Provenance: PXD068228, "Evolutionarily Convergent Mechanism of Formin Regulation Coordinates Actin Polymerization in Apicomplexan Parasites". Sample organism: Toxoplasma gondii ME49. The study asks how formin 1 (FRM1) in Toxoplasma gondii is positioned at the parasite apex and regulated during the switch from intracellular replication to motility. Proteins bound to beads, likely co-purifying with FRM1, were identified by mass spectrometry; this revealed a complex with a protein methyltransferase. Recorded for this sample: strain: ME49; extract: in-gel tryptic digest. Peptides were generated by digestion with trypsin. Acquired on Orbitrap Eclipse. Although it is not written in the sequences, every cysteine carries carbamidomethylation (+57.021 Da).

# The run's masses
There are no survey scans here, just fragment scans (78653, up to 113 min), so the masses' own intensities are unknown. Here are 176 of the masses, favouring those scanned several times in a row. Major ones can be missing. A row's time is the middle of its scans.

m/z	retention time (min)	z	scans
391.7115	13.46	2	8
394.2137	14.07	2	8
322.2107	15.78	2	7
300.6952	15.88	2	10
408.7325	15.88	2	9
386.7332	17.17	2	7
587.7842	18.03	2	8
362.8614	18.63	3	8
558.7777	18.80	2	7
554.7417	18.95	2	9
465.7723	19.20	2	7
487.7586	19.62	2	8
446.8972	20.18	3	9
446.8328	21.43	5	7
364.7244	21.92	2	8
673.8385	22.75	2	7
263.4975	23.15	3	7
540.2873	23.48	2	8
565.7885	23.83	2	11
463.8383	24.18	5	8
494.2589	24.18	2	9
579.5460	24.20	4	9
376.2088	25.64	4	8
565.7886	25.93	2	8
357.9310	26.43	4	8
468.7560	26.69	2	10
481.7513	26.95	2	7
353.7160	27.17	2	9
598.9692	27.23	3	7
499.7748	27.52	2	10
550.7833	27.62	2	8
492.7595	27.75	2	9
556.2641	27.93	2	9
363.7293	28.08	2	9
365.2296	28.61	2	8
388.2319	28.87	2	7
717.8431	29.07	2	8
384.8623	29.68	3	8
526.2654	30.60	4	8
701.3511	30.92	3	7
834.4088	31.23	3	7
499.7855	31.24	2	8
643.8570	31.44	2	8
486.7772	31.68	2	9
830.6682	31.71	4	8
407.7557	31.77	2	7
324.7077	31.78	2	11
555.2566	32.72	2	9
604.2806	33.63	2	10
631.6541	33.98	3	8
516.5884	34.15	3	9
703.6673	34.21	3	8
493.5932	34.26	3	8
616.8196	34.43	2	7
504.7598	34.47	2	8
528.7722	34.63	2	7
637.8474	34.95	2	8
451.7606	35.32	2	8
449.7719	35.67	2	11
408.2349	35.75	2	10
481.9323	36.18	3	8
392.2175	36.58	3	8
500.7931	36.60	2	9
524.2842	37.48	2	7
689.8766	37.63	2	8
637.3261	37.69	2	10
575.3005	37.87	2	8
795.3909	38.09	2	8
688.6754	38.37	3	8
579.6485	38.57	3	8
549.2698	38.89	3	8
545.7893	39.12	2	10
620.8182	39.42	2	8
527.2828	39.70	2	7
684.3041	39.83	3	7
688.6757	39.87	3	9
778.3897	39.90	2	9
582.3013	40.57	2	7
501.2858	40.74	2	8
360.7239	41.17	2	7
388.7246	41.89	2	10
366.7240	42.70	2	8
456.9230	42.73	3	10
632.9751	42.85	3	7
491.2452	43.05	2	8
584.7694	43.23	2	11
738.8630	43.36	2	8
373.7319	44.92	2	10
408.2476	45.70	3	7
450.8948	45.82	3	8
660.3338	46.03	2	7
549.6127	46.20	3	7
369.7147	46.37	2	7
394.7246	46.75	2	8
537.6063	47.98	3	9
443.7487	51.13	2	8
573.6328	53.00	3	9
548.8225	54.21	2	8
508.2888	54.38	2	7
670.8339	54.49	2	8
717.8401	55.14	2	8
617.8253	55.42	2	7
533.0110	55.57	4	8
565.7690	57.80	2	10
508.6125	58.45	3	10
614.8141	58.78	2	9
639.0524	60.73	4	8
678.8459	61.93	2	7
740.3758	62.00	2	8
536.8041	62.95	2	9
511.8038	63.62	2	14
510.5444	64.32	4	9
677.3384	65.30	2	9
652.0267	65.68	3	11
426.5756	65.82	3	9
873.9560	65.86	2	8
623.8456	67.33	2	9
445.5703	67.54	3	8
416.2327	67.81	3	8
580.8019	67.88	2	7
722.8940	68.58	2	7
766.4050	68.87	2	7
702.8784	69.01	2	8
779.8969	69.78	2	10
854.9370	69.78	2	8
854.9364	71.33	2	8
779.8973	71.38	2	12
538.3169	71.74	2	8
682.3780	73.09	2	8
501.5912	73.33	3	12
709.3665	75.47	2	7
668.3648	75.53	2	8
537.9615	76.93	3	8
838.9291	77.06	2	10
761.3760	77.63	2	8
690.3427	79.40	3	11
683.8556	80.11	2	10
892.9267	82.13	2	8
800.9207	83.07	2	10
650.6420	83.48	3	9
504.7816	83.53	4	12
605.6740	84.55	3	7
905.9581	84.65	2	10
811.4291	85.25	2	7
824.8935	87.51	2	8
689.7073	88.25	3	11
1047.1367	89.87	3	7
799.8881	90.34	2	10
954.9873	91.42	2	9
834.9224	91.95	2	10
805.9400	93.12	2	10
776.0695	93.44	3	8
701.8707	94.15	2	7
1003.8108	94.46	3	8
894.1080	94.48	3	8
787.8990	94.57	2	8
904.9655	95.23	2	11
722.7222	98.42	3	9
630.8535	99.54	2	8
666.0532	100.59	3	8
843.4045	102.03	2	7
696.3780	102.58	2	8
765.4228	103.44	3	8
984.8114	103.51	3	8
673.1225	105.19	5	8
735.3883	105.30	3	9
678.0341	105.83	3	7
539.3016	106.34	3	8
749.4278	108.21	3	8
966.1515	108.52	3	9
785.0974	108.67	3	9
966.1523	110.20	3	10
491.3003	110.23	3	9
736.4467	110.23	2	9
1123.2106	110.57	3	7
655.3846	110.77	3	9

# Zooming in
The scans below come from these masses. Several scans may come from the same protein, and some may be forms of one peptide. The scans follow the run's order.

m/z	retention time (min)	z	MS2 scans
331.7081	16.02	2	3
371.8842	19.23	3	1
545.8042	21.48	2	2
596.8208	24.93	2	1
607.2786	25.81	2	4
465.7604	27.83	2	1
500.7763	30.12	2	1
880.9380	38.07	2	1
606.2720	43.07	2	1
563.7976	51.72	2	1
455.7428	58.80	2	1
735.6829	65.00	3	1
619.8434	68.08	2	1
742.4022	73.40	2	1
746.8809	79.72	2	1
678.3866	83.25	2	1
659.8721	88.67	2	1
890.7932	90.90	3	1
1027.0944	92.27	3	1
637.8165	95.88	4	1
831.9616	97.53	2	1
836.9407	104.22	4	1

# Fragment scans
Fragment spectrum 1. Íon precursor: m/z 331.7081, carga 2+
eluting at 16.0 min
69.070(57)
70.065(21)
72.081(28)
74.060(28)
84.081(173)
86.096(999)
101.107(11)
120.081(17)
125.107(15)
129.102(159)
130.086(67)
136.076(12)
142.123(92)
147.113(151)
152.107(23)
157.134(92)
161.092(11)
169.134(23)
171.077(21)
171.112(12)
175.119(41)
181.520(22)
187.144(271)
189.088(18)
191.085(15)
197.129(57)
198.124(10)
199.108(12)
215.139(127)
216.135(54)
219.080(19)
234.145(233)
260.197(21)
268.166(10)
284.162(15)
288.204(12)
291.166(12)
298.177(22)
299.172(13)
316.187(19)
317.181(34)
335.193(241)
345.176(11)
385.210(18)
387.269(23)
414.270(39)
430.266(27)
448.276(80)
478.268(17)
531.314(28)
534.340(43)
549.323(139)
Potential peptides: no reliable match

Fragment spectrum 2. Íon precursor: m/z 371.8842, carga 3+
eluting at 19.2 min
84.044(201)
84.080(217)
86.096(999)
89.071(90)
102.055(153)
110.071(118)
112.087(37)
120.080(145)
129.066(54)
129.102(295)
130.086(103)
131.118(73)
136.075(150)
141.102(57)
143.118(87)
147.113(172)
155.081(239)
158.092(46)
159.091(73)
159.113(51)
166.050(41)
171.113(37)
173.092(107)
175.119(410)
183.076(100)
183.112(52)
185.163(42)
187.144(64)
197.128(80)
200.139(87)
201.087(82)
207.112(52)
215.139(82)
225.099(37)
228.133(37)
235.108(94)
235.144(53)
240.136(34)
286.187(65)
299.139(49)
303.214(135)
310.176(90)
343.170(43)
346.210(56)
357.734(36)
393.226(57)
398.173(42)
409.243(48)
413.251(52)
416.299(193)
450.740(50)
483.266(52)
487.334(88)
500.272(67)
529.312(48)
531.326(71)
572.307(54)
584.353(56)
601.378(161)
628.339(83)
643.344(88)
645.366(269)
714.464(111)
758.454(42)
Potential peptides:
- LQNINDIKR (almost certain, 98%)
Fragment annotation:
86.096 imm(L/I)
175.119 y1
645.366 y5
84.080 imm(K-NH3)
84.044 imm(Q-NH3)
416.299 y3
303.214 y2
200.139 y3-NH3^2
628.339 y5-NH3
531.326 y4
286.187 y2-NH3
158.092 y1-NH3
758.454 y6
112.087 imm(R-NH3)

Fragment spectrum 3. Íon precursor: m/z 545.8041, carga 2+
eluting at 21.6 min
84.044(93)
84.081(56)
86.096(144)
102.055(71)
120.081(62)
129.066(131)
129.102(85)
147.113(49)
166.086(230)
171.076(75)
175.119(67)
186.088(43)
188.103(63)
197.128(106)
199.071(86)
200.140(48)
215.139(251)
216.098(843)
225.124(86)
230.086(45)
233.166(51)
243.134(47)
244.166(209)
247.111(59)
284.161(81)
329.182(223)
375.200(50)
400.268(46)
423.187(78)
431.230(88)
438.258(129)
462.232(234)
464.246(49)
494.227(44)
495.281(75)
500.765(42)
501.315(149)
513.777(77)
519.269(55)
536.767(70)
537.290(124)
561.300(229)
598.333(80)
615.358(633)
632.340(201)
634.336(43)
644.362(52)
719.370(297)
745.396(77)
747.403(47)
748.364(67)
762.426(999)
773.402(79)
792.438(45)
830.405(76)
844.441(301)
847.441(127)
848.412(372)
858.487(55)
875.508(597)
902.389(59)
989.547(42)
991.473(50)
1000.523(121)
Potential peptides: no confident match
Part of the spectrum fits: EIESAVSAER, 2+, precursor 545.77. Ions: y1 175.119, b2 243.134, y3 375.200, y4 462.232, y5 561.300, y6 632.340, y7 719.370, y8 848.412

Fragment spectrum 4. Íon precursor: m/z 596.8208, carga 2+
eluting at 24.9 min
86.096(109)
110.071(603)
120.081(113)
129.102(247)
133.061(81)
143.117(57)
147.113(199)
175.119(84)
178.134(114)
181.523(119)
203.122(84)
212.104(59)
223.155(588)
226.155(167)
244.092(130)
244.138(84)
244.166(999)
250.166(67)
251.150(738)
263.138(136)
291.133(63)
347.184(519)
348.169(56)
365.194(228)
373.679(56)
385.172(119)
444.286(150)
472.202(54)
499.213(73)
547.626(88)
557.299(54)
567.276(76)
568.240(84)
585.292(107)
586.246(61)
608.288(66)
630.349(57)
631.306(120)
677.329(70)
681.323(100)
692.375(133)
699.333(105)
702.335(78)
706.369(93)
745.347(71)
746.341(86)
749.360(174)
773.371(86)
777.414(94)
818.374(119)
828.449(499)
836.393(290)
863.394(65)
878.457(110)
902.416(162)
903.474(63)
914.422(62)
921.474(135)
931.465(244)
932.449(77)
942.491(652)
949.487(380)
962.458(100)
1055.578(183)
Potential peptides:
- HLNPTADSLPK (almost certain, 99%)
Fragment annotation:
244.166 y2
251.150 b2
942.491 y9
110.071 imm(H)
223.155 a2
347.184 b3-H2O
828.449 y8
949.487 b9
836.393 b8
129.102 y1-H2O
931.465 b9-H2O
365.194 b3
147.113 y1
1055.578 y10
749.360 b7
226.155 y2-H2O
444.286 y4
818.374 b8-H2O
385.172 int. PTAD
86.096 imm(L/I)
585.292 int. PTADSL
932.449 b9-NH3
212.104 int. NP
630.349 y6
348.169 b3-NH3
472.202 int. PTADS

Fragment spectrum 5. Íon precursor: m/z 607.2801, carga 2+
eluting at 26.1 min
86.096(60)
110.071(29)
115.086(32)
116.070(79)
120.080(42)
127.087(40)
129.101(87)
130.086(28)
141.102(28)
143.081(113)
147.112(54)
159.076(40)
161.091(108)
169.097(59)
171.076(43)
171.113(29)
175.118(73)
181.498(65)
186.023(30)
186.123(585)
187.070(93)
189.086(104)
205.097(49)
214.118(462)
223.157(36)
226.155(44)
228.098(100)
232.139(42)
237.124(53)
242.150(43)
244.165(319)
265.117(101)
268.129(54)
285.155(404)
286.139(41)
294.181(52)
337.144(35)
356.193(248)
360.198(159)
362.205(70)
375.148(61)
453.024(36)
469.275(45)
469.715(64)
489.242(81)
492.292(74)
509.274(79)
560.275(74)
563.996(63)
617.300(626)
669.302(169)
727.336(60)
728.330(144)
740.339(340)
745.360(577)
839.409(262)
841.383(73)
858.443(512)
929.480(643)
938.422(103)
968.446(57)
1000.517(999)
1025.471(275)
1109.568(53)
Potential peptides:
- STGEVACFGASK (almost certain, 99%)
Fragment annotation:
740.339 y7
1025.471 y10
839.409 y8
669.302 y6
161.091 a2
189.086 b2
228.098 b3-H2O
129.101 y1-H2O
509.274 y5
362.205 y4
375.148 b4
968.446 y9
147.112 y1
171.076 b2-H2O
120.080 imm(F)
130.086 y1-NH3

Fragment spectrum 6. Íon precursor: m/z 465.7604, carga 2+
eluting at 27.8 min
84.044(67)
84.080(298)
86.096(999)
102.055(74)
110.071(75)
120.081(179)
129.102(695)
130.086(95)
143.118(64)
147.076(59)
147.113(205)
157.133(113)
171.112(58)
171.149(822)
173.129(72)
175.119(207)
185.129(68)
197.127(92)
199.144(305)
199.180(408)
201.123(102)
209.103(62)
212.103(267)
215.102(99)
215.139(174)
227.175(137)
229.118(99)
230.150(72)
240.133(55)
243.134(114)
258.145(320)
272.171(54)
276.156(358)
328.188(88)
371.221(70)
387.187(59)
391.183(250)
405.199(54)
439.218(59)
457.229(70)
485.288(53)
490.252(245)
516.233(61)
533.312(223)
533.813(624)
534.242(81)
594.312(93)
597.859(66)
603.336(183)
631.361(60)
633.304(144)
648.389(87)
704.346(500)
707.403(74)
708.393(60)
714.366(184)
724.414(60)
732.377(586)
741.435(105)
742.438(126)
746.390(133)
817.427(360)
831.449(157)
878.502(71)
Potential peptides:
- LLAVEEEK (almost certain, 99%)
Fragment annotation:
86.096 imm(L/I)
129.102 y1-H2O
704.346 y6
199.180 a2
817.427 y7
276.156 y2
258.145 y2-H2O
84.080 imm(K-NH3)
147.113 y1
633.304 y5
227.175 b2
130.086 y1-NH3
534.242 y4
102.055 imm(E)
84.044 imm(E-H2O)
516.233 y4-H2O
387.187 y3-H2O
405.199 y3

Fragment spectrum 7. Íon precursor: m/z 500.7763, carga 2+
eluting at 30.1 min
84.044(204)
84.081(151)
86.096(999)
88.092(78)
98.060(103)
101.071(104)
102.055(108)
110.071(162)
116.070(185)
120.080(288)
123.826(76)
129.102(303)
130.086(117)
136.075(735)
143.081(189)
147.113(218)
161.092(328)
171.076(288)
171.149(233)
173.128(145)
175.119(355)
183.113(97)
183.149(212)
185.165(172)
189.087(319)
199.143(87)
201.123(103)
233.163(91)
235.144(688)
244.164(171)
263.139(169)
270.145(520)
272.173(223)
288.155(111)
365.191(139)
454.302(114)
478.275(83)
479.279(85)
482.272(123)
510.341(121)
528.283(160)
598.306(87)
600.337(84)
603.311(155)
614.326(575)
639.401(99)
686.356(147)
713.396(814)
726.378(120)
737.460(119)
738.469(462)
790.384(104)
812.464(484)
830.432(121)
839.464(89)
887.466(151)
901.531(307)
Potential peptides:
- STVVDPNLR (almost certain, 98%)
Fragment annotation:
86.096 imm(L/I)
713.396 y6
614.326 y5
270.145 b3-H2O
812.464 y7
175.119 y1
161.092 a2
189.087 b2
171.076 b2-H2O
482.272 y4-NH3
288.155 b3

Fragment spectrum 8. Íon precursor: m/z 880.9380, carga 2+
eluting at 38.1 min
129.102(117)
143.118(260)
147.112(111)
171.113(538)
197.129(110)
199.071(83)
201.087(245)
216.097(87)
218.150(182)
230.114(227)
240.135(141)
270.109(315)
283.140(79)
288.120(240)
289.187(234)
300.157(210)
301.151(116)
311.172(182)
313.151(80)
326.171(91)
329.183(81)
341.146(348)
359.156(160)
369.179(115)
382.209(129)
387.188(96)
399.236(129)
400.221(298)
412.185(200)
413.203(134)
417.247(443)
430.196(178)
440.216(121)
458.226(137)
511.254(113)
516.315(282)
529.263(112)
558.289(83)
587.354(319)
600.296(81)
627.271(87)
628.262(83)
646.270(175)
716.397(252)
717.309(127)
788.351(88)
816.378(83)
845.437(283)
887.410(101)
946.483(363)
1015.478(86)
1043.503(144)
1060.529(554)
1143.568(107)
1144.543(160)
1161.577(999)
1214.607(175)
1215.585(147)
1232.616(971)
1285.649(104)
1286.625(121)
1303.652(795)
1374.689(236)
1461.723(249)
Potential peptides:
- VAESAAATNTEEAVQAAK (almost certain, 99%)
Fragment annotation:
1161.577 y11
1232.616 y12
1303.652 y13
1060.529 y10
171.113 b2
417.247 y4
946.483 y9
587.354 y6
270.109 int. AES-H2O
400.221 y4-NH3
845.437 y8
516.315 y5
143.118 a2
716.397 y7
1461.723 y15
201.087 int. AE
288.120 int. AES
1374.689 y14
289.187 y3
230.114 int. SAA
300.157 b3
218.150 y2
1214.607 y12-H2O
359.156 int. AESA
1144.543 y11-NH3
1215.585 y12-NH3
1043.503 y10-NH3
458.226 b5
399.236 y4-H2O
1286.625 y13-NH3
440.216 b5-H2O
129.102 y1-H2O
301.151 int. SAAA
369.179 b4-H2O
511.254 b6-H2O
529.263 b6
147.112 y1
1143.568 y11-H2O
1285.649 y13-H2O
387.188 b4
216.097 int. TN
600.296 b7

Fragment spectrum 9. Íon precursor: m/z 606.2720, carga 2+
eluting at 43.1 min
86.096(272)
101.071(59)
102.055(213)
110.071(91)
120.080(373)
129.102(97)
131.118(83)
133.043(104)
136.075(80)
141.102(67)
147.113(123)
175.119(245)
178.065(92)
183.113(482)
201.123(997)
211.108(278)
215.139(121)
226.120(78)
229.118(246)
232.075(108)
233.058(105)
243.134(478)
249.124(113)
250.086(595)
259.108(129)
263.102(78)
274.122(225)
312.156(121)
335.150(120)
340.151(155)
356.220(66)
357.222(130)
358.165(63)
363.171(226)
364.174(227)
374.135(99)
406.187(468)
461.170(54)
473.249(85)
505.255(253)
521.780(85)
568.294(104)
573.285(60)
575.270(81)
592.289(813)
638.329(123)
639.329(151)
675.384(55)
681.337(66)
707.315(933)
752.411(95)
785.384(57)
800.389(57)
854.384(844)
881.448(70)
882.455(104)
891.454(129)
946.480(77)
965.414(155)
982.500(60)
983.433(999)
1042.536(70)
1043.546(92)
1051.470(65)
Potential peptides:
- EVEFDSVACR (almost certain, 99%)
Fragment annotation:
983.433 y8
201.123 a2
707.315 y6
854.384 y7
592.289 y5
406.187 y3
120.080 imm(F)
211.108 b2-H2O
505.255 y4
229.118 b2
175.119 y1
102.055 a1
340.151 b3-H2O
965.414 y8-H2O
335.150 y2
232.075 int. AC
133.043 imm(C(cam))
263.102 int. FD
358.165 b3

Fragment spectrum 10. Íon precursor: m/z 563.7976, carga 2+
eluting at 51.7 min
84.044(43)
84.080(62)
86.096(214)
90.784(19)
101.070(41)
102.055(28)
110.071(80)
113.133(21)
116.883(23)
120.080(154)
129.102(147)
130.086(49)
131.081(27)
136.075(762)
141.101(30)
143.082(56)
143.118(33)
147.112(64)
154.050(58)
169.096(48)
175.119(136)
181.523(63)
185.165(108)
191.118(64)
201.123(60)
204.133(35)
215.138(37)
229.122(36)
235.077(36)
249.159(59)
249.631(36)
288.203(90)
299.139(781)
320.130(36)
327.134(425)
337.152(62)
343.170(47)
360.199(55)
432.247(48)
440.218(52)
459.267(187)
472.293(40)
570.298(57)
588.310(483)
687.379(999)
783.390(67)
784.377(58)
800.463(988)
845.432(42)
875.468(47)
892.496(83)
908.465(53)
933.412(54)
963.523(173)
Potential peptides:
- YYIVEVNAR (almost certain, 99%)
Fragment annotation:
687.379 y6
800.463 y7
299.139 a2
136.075 imm(Y)
588.310 y5
327.134 b2
86.096 imm(L/I)
459.267 y4
963.523 y8
175.119 y1
570.298 y5-H2O
360.199 y3
440.218 b3
343.170 y3-NH3
84.044 imm(E-H2O)
102.055 imm(E)

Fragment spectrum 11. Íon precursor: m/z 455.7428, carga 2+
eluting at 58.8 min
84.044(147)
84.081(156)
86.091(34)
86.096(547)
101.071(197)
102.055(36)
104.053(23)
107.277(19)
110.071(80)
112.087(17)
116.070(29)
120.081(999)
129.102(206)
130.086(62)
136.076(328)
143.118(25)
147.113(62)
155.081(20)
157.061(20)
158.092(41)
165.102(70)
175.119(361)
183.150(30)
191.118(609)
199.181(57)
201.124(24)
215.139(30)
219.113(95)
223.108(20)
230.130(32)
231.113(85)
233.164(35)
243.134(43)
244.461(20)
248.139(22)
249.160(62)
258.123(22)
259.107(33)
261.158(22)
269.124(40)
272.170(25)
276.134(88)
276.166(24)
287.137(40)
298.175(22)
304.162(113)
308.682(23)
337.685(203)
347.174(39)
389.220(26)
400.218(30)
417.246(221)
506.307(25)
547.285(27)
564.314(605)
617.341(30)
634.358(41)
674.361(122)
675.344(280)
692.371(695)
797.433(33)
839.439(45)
Potential peptides:
- AFQFLER (almost certain, 99%)
Fragment annotation:
120.081 imm(F)
692.371 y5
191.118 a2
564.314 y4
86.096 imm(L/I)
175.119 y1
675.344 y5-NH3
417.246 y3
337.685 y5-H2O^2
101.071 imm(Q)
84.044 imm(E-H2O)
674.361 y5-H2O
304.162 y2
219.113 b2
276.134 int. FQ
839.439 y6
243.134 int. LE
158.092 y1-NH3
287.137 y2-NH3
347.174 b3
102.055 imm(E)
233.164 int. FL-CO
215.139 int. LE-CO
400.218 y3-NH3
547.285 y4-NH3
389.220 int. QFL
261.158 int. FL
248.139 int. FQ-CO
112.087 imm(R-NH3)

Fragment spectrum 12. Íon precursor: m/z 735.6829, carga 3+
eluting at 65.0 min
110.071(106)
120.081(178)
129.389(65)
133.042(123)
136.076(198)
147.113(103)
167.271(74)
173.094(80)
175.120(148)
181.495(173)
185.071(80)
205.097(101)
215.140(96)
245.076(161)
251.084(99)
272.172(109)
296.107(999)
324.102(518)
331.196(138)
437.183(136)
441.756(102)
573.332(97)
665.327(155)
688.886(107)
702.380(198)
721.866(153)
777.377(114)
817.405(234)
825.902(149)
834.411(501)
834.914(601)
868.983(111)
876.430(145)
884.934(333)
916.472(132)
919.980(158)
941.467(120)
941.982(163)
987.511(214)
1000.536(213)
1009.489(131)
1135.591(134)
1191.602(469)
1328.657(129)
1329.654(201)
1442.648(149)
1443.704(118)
Potential peptides:
- CYITPQNHGFAVDESTLPR (almost certain, 99%)
Fragment annotation:
296.107 a2
834.914 y15^2 M+1
324.102 b2
834.411 y15^2
1191.602 y11
884.934 y16^2
817.405 y7
987.511 y9
1329.654 y12 M+1
702.380 y6
136.076 imm(Y)
120.081 imm(F)
245.076 int. DE
825.902 y15-NH3^2
175.120 y1
876.430 y16-NH3^2
437.183 b3
916.472 y8
1328.657 y12
133.042 a1
941.467 y17^2
777.377 y14-NH3^2
272.172 y2
110.071 imm(H)
205.097 int. GF
573.332 y5
215.140 int. IT

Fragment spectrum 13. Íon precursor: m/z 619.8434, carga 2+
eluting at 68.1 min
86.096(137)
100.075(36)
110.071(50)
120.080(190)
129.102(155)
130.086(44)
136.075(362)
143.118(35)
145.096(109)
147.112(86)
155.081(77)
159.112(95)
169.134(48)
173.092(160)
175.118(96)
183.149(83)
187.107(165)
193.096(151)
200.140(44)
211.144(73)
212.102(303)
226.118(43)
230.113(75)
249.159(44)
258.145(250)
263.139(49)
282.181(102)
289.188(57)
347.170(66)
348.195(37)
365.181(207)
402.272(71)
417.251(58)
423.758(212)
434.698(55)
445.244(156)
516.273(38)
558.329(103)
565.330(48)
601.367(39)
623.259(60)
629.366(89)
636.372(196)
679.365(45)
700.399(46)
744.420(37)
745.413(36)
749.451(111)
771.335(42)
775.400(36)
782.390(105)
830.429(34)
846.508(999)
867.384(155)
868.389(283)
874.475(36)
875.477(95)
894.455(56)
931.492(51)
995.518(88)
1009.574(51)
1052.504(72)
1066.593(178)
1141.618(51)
Potential peptides:
- ATGYPLAYIAAK (almost certain, 99%)
Fragment annotation:
846.508 y8
136.075 imm(Y)
212.102 b3-H2O
423.758 y8^2
636.372 y6
1066.593 y10
173.092 b2
445.244 int. YPLA
129.102 y1-H2O
86.096 imm(L/I)
749.451 y7
145.096 a2
558.329 int. PLAYI
282.181 int. PLA
629.366 int. PLAYIA
147.112 y1
183.149 int. PL-CO
155.081 b2-H2O
230.113 b3
211.144 int. PL
402.272 y4
289.188 y3
1009.574 y9
565.330 y5
200.140 y2-H2O
130.086 y1-NH3

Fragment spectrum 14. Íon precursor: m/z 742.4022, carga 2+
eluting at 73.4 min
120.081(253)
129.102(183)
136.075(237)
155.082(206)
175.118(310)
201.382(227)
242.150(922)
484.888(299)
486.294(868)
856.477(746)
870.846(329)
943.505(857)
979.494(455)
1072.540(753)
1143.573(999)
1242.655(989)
Potential peptides:
- LQVAESPLPCLTR (almost certain, 99%)
Fragment annotation:
1143.573 y10
1242.655 y11
242.150 b2
943.505 y8
1072.540 y9
856.477 y7
175.118 y1

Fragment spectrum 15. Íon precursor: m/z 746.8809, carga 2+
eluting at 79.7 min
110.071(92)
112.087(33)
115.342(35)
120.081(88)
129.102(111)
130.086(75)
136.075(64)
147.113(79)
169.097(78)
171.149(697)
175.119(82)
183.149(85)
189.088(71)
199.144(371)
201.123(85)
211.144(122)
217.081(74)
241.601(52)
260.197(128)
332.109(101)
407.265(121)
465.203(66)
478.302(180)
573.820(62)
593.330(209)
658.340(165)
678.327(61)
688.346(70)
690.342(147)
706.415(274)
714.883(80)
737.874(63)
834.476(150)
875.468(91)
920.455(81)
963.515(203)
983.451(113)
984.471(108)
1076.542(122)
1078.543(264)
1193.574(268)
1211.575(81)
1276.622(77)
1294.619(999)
Potential peptides:
- VVTDDEQLDAFLK (almost certain, 99%)
Fragment annotation:
1294.619 y11
171.149 a2
199.144 b2
706.415 y6
1193.574 y10
1078.543 y9
593.330 y5
963.515 y8
478.302 y4
834.476 y7
260.197 y2
407.265 y3
129.102 y1-H2O
332.109 int. TDD
120.081 imm(F)
201.123 int. VT
147.113 y1
130.086 y1-NH3
217.081 int. TD
189.088 int. TD-CO
688.346 y12-H2O^2
737.874 prec-H2O^2

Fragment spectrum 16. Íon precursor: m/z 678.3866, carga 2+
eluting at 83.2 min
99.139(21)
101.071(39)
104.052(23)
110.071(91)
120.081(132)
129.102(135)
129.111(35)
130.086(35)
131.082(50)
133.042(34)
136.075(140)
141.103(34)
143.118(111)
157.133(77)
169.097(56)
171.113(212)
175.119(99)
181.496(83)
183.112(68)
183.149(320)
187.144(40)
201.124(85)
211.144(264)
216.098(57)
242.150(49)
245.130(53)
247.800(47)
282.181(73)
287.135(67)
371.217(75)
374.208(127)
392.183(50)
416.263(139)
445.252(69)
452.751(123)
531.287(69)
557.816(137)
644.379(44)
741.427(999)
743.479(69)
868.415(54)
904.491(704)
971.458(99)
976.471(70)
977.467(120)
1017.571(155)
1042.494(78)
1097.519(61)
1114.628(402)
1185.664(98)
Potential peptides:
- AVAPIYPLDLAGR (almost certain, 99%)
Fragment annotation:
741.427 y7
904.491 y8
1114.628 y10
183.149 int. PI-CO
211.144 int. PI
171.113 b2
1017.571 y9
136.075 imm(Y)
416.263 y4
557.816 y10^2
374.208 int. PIY
452.751 y8^2
143.118 a2
175.119 y1
1185.664 y11
371.217 y7^2
282.181 int. API
531.287 y5
169.097 int. AP
242.150 b3
644.379 y6
141.103 int. AP-CO

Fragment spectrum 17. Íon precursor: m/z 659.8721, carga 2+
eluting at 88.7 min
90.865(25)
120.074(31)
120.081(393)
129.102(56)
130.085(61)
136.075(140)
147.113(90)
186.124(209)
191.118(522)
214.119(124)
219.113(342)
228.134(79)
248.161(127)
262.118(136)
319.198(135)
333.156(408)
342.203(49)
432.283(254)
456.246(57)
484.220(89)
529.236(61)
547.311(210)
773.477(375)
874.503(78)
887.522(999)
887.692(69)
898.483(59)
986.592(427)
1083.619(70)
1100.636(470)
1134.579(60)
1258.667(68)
Potential peptides:
- AFNVNLIDLATK (almost certain, 99%)
Fragment annotation:
887.522 y8
191.118 a2
1100.636 y10
986.592 y9
333.156 b3
120.081 imm(F)
773.477 y7
219.113 b2
432.283 y4
547.311 y5
186.124 int. NV-CO
262.118 int. FN
319.198 y3
248.161 y2
214.119 int. NV
147.113 y1
228.134 int. NL
130.085 y1-NH3
529.236 b5-NH3
456.246 int. NLID
129.102 y1-H2O
342.203 int. LID

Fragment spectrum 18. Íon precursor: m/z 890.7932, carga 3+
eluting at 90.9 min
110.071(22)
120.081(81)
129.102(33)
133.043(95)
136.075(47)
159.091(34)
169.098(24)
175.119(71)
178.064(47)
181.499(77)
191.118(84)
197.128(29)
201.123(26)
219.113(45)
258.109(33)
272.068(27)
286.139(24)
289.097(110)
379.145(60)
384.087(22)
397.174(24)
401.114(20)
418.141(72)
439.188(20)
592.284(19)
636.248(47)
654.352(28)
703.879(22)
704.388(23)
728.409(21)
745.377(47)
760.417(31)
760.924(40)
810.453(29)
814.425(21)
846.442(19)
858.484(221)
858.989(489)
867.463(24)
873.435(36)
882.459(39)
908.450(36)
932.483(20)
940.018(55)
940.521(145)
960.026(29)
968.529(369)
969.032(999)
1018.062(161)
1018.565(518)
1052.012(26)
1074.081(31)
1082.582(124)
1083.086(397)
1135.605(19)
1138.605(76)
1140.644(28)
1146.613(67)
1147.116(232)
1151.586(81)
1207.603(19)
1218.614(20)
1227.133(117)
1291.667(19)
Potential peptides:
- AFCQEVGYPVLVRPSYVLSGAAMR (almost certain, 99%)
Fragment annotation:
968.529 y18^2
858.484 y16^2
1018.062 y19^2
1082.582 y20^2
133.043 imm(C(cam))
191.118 a2
120.081 imm(F)
1151.586 y11
418.141 int. CQE
175.119 y1
1146.613 y21^2
379.145 b3
940.018 y17^2
636.248 b5
136.075 imm(Y)
219.113 b2
760.924 y14^2 M+1
760.417 y14^2
1074.081 y20-NH3^2
654.352 y12^2
286.139 int. EVG
703.879 y13^2
592.284 y6

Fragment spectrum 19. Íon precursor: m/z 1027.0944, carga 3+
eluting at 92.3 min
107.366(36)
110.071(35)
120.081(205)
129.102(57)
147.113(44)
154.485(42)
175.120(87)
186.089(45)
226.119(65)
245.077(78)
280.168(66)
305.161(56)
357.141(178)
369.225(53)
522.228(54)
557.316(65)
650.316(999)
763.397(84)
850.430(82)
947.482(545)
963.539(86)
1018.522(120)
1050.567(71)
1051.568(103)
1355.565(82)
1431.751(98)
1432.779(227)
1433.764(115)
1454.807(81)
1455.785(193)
Potential peptides:
- AGGFDESVCHFFSTDEDCAPSLPGSDFK (highly likely, 90%)
Fragment annotation:
650.316 y6
947.482 y9
120.081 imm(F)
357.141 int. PGSD
1018.522 y10
763.397 y7
850.430 y8
245.077 int. DE
129.102 y1-H2O
186.089 b3
147.113 y1
110.071 imm(H)

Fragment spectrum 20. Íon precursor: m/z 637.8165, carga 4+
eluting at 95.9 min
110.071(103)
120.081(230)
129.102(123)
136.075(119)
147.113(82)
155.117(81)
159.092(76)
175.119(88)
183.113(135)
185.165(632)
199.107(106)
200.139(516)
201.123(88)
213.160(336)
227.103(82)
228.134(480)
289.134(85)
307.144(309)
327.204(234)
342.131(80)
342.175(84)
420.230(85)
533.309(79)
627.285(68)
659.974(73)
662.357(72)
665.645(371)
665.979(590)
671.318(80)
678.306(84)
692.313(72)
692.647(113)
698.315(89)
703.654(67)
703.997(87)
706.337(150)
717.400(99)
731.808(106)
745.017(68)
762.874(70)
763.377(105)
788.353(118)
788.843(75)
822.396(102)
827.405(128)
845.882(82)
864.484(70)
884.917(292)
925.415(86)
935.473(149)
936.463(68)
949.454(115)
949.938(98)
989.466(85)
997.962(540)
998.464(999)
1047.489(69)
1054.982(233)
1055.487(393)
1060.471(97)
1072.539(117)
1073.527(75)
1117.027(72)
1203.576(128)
Potential peptides:
- VLNINPEDELAHMHLCELLCK (almost certain, 99%)
Fragment annotation:
998.464 y16^2 M+1
185.165 a2
665.979 y16^3 M+1
997.962 y16^2
200.139 int. LN-CO
228.134 int. LN
1055.487 y8-NH3
665.645 y16^3
213.160 b2
307.144 y2
884.917 y14^2
327.204 b3
1054.982 y17^2
706.337 y11^2
935.473 y7
1203.576 y9
827.405 y13^2
129.102 y1-H2O
1072.539 y8
199.107 int. PE-CO
763.377 y12^2 M+1
110.071 imm(H)
822.396 y6
989.466 y16-NH3^2
420.230 y3
289.134 y2-H2O
147.113 y1
227.103 int. PE
342.131 int. PED
533.309 y4
662.357 y5
762.874 y12^2
703.654 y17^3

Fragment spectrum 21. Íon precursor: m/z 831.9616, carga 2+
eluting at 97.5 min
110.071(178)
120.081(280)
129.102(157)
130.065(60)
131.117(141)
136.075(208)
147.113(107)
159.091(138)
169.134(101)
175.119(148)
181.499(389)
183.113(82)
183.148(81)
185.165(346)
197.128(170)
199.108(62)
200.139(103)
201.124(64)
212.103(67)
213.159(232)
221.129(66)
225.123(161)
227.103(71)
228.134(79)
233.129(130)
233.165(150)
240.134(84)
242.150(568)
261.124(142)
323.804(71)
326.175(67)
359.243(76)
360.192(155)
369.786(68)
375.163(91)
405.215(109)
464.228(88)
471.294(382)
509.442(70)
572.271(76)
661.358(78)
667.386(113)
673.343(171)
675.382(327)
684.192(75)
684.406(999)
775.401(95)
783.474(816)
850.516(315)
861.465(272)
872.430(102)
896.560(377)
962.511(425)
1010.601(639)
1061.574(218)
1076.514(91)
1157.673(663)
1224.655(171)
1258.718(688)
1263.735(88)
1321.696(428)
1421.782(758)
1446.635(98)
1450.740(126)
Potential peptides:
- LQYTFNIVPVELAR (almost certain, 99%)
Fragment annotation:
684.406 y6
783.474 y7
1421.782 y12
1258.718 y11
1157.673 y10
1010.601 y9
242.150 b2
896.560 y8
185.165 int. IV-CO
120.081 imm(F)
213.159 int. IV
136.075 imm(Y)
197.128 int. VP
225.123 b2-NH3
175.119 y1
667.386 y6-NH3
405.215 b3
200.139 int. NI-CO
169.134 int. VP-CO
228.134 int. NI
359.243 y3
326.175 int. PVE

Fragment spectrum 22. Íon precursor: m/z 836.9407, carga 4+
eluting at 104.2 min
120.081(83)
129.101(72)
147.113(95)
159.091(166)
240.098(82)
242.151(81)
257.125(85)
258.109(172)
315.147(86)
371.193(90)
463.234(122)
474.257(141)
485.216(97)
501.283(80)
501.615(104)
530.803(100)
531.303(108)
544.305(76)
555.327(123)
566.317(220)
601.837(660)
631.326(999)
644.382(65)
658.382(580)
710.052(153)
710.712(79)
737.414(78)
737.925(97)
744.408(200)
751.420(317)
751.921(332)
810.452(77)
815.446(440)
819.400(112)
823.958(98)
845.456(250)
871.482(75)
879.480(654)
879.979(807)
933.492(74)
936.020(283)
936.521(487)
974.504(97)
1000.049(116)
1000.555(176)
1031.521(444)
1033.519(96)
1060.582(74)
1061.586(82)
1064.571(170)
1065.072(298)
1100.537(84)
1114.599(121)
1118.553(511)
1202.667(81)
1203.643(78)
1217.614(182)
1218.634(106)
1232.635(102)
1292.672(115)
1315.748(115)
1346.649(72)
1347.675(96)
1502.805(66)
Potential peptides:
- RPTSIPASHLAALWQQIQEVSGETLPACGVK (almost certain, 99%)
Fragment annotation:
631.326 y6
879.979 b16^2 M+1
601.837 b12^2
879.480 b16^2
658.382 b13^2
1118.553 y11
936.521 b17^2 M+1
1031.521 y10
815.446 b15^2
751.921 b14^2 M+1
751.420 b14^2
1065.072 b19^2 M+1
936.020 b17^2
845.456 y8
566.317 b11^2
744.408 y7
1217.614 y12
1000.555 b18^2 M+1
258.109 int. QE
1064.571 b19^2
159.091 imm(W)
710.052 b19^3
474.257 b9^2
555.327 b5
463.234 y4
1114.599 b11-NH3
1000.049 b18^2
1292.672 b24-NH3^2
1315.748 b13
531.303 b10^2 M+1
501.615 b14^3 M+1
530.803 b10^2
485.216 int. PACGV
974.504 y9
147.113 y1
371.193 int. IQE
315.147 int. WQ
257.125 int. QQ
1100.537 y11-H2O
1061.586 b10 M+1
240.098 int. QE-H2O
242.151 int. QI
1202.667 b12
501.283 b14^3
810.452 b8
1060.582 b10
1346.649 y13
129.101 y1-H2O

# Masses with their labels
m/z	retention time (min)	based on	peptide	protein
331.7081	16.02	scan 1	unknown	-
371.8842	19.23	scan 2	LQNINDIKR	Carbamoylphosphate synthetase (S8EZC1)
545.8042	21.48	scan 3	unknown	-
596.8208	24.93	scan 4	HLNPTADSLPK	Tetratricopeptide repeat-containing protein (S8EWB4)
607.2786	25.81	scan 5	STGEVACFGASK	Carbamoylphosphate synthetase (S8EZC1)
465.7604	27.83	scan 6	LLAVEEEK	Myb-like domain-containing protein (S8F9B0)
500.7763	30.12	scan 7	STVVDPNLR	Carbamoylphosphate synthetase (S8EZC1)
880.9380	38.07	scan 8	VAESAAATNTEEAVQAAK	Carbamoylphosphate synthetase (S8EZC1)
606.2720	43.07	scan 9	EVEFDSVACR	Carbamoylphosphate synthetase (S8EZC1)
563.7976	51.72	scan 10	YYIVEVNAR	Carbamoylphosphate synthetase (S8EZC1)
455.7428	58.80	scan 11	AFQFLER	Tetratricopeptide repeat-containing protein (S8EWB4)
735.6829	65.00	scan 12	CYITPQNHGFAVDESTLPR	Carbamoylphosphate synthetase (S8EZC1)
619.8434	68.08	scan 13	ATGYPLAYIAAK	Carbamoylphosphate synthetase (S8EZC1)
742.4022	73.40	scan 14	LQVAESPLPCLTR	Tetratricopeptide repeat-containing protein (S8EWB4)
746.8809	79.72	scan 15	VVTDDEQLDAFLK	Carbamoylphosphate synthetase (S8EZC1)
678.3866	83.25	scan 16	AVAPIYPLDLAGR	Carbamoylphosphate synthetase (S8EZC1)
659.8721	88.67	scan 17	AFNVNLIDLATK	Carbamoylphosphate synthetase (S8EZC1)
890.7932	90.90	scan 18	AFCQEVGYPVLVRPSYVLSGAAMR	Carbamoylphosphate synthetase (S8EZC1)
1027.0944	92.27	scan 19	AGGFDESVCHFFSTDEDCAPSLPGSDFK	Carbamoylphosphate synthetase (S8EZC1)
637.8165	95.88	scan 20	VLNINPEDELAHMHLCELLCK	Tetratricopeptide repeat-containing protein (S8EWB4)
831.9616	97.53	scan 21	LQYTFNIVPVELAR	Myb-like domain-containing protein (S8F9B0)
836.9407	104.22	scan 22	RPTSIPASHLAALWQQIQEVSGETLPACGVK	Myb-like domain-containing protein (S8F9B0)

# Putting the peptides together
- Scans 2, 5, 7, 8, 9, 10, 12, 13, 15, 16, 17, 18 and 19: 13 peptides of Carbamoylphosphate synthetase (TGME49_215260, S8EZC1). These scans cover residues 21-33, 268-276, 393-411, 618-635, 767-775, 786-797, 877-904, 972-980, 1270-1306, 1328-1337, 1423-1434 and 1479-1490 of its 1699 residues.
- Scans 4, 11, 14 and 20: 4 peptides of Tetratricopeptide repeat-containing protein (TGME49_278630, S8EWB4). These scans cover residues 227-237, 320-332 and 830-857 of its 981 residues.
- Scans 6, 21 and 22: 3 peptides of Myb-like domain-containing protein (TGME49_211010, S8F9B0). These scans cover residues 162-169, 282-312 and 331-344 of its 1812 residues.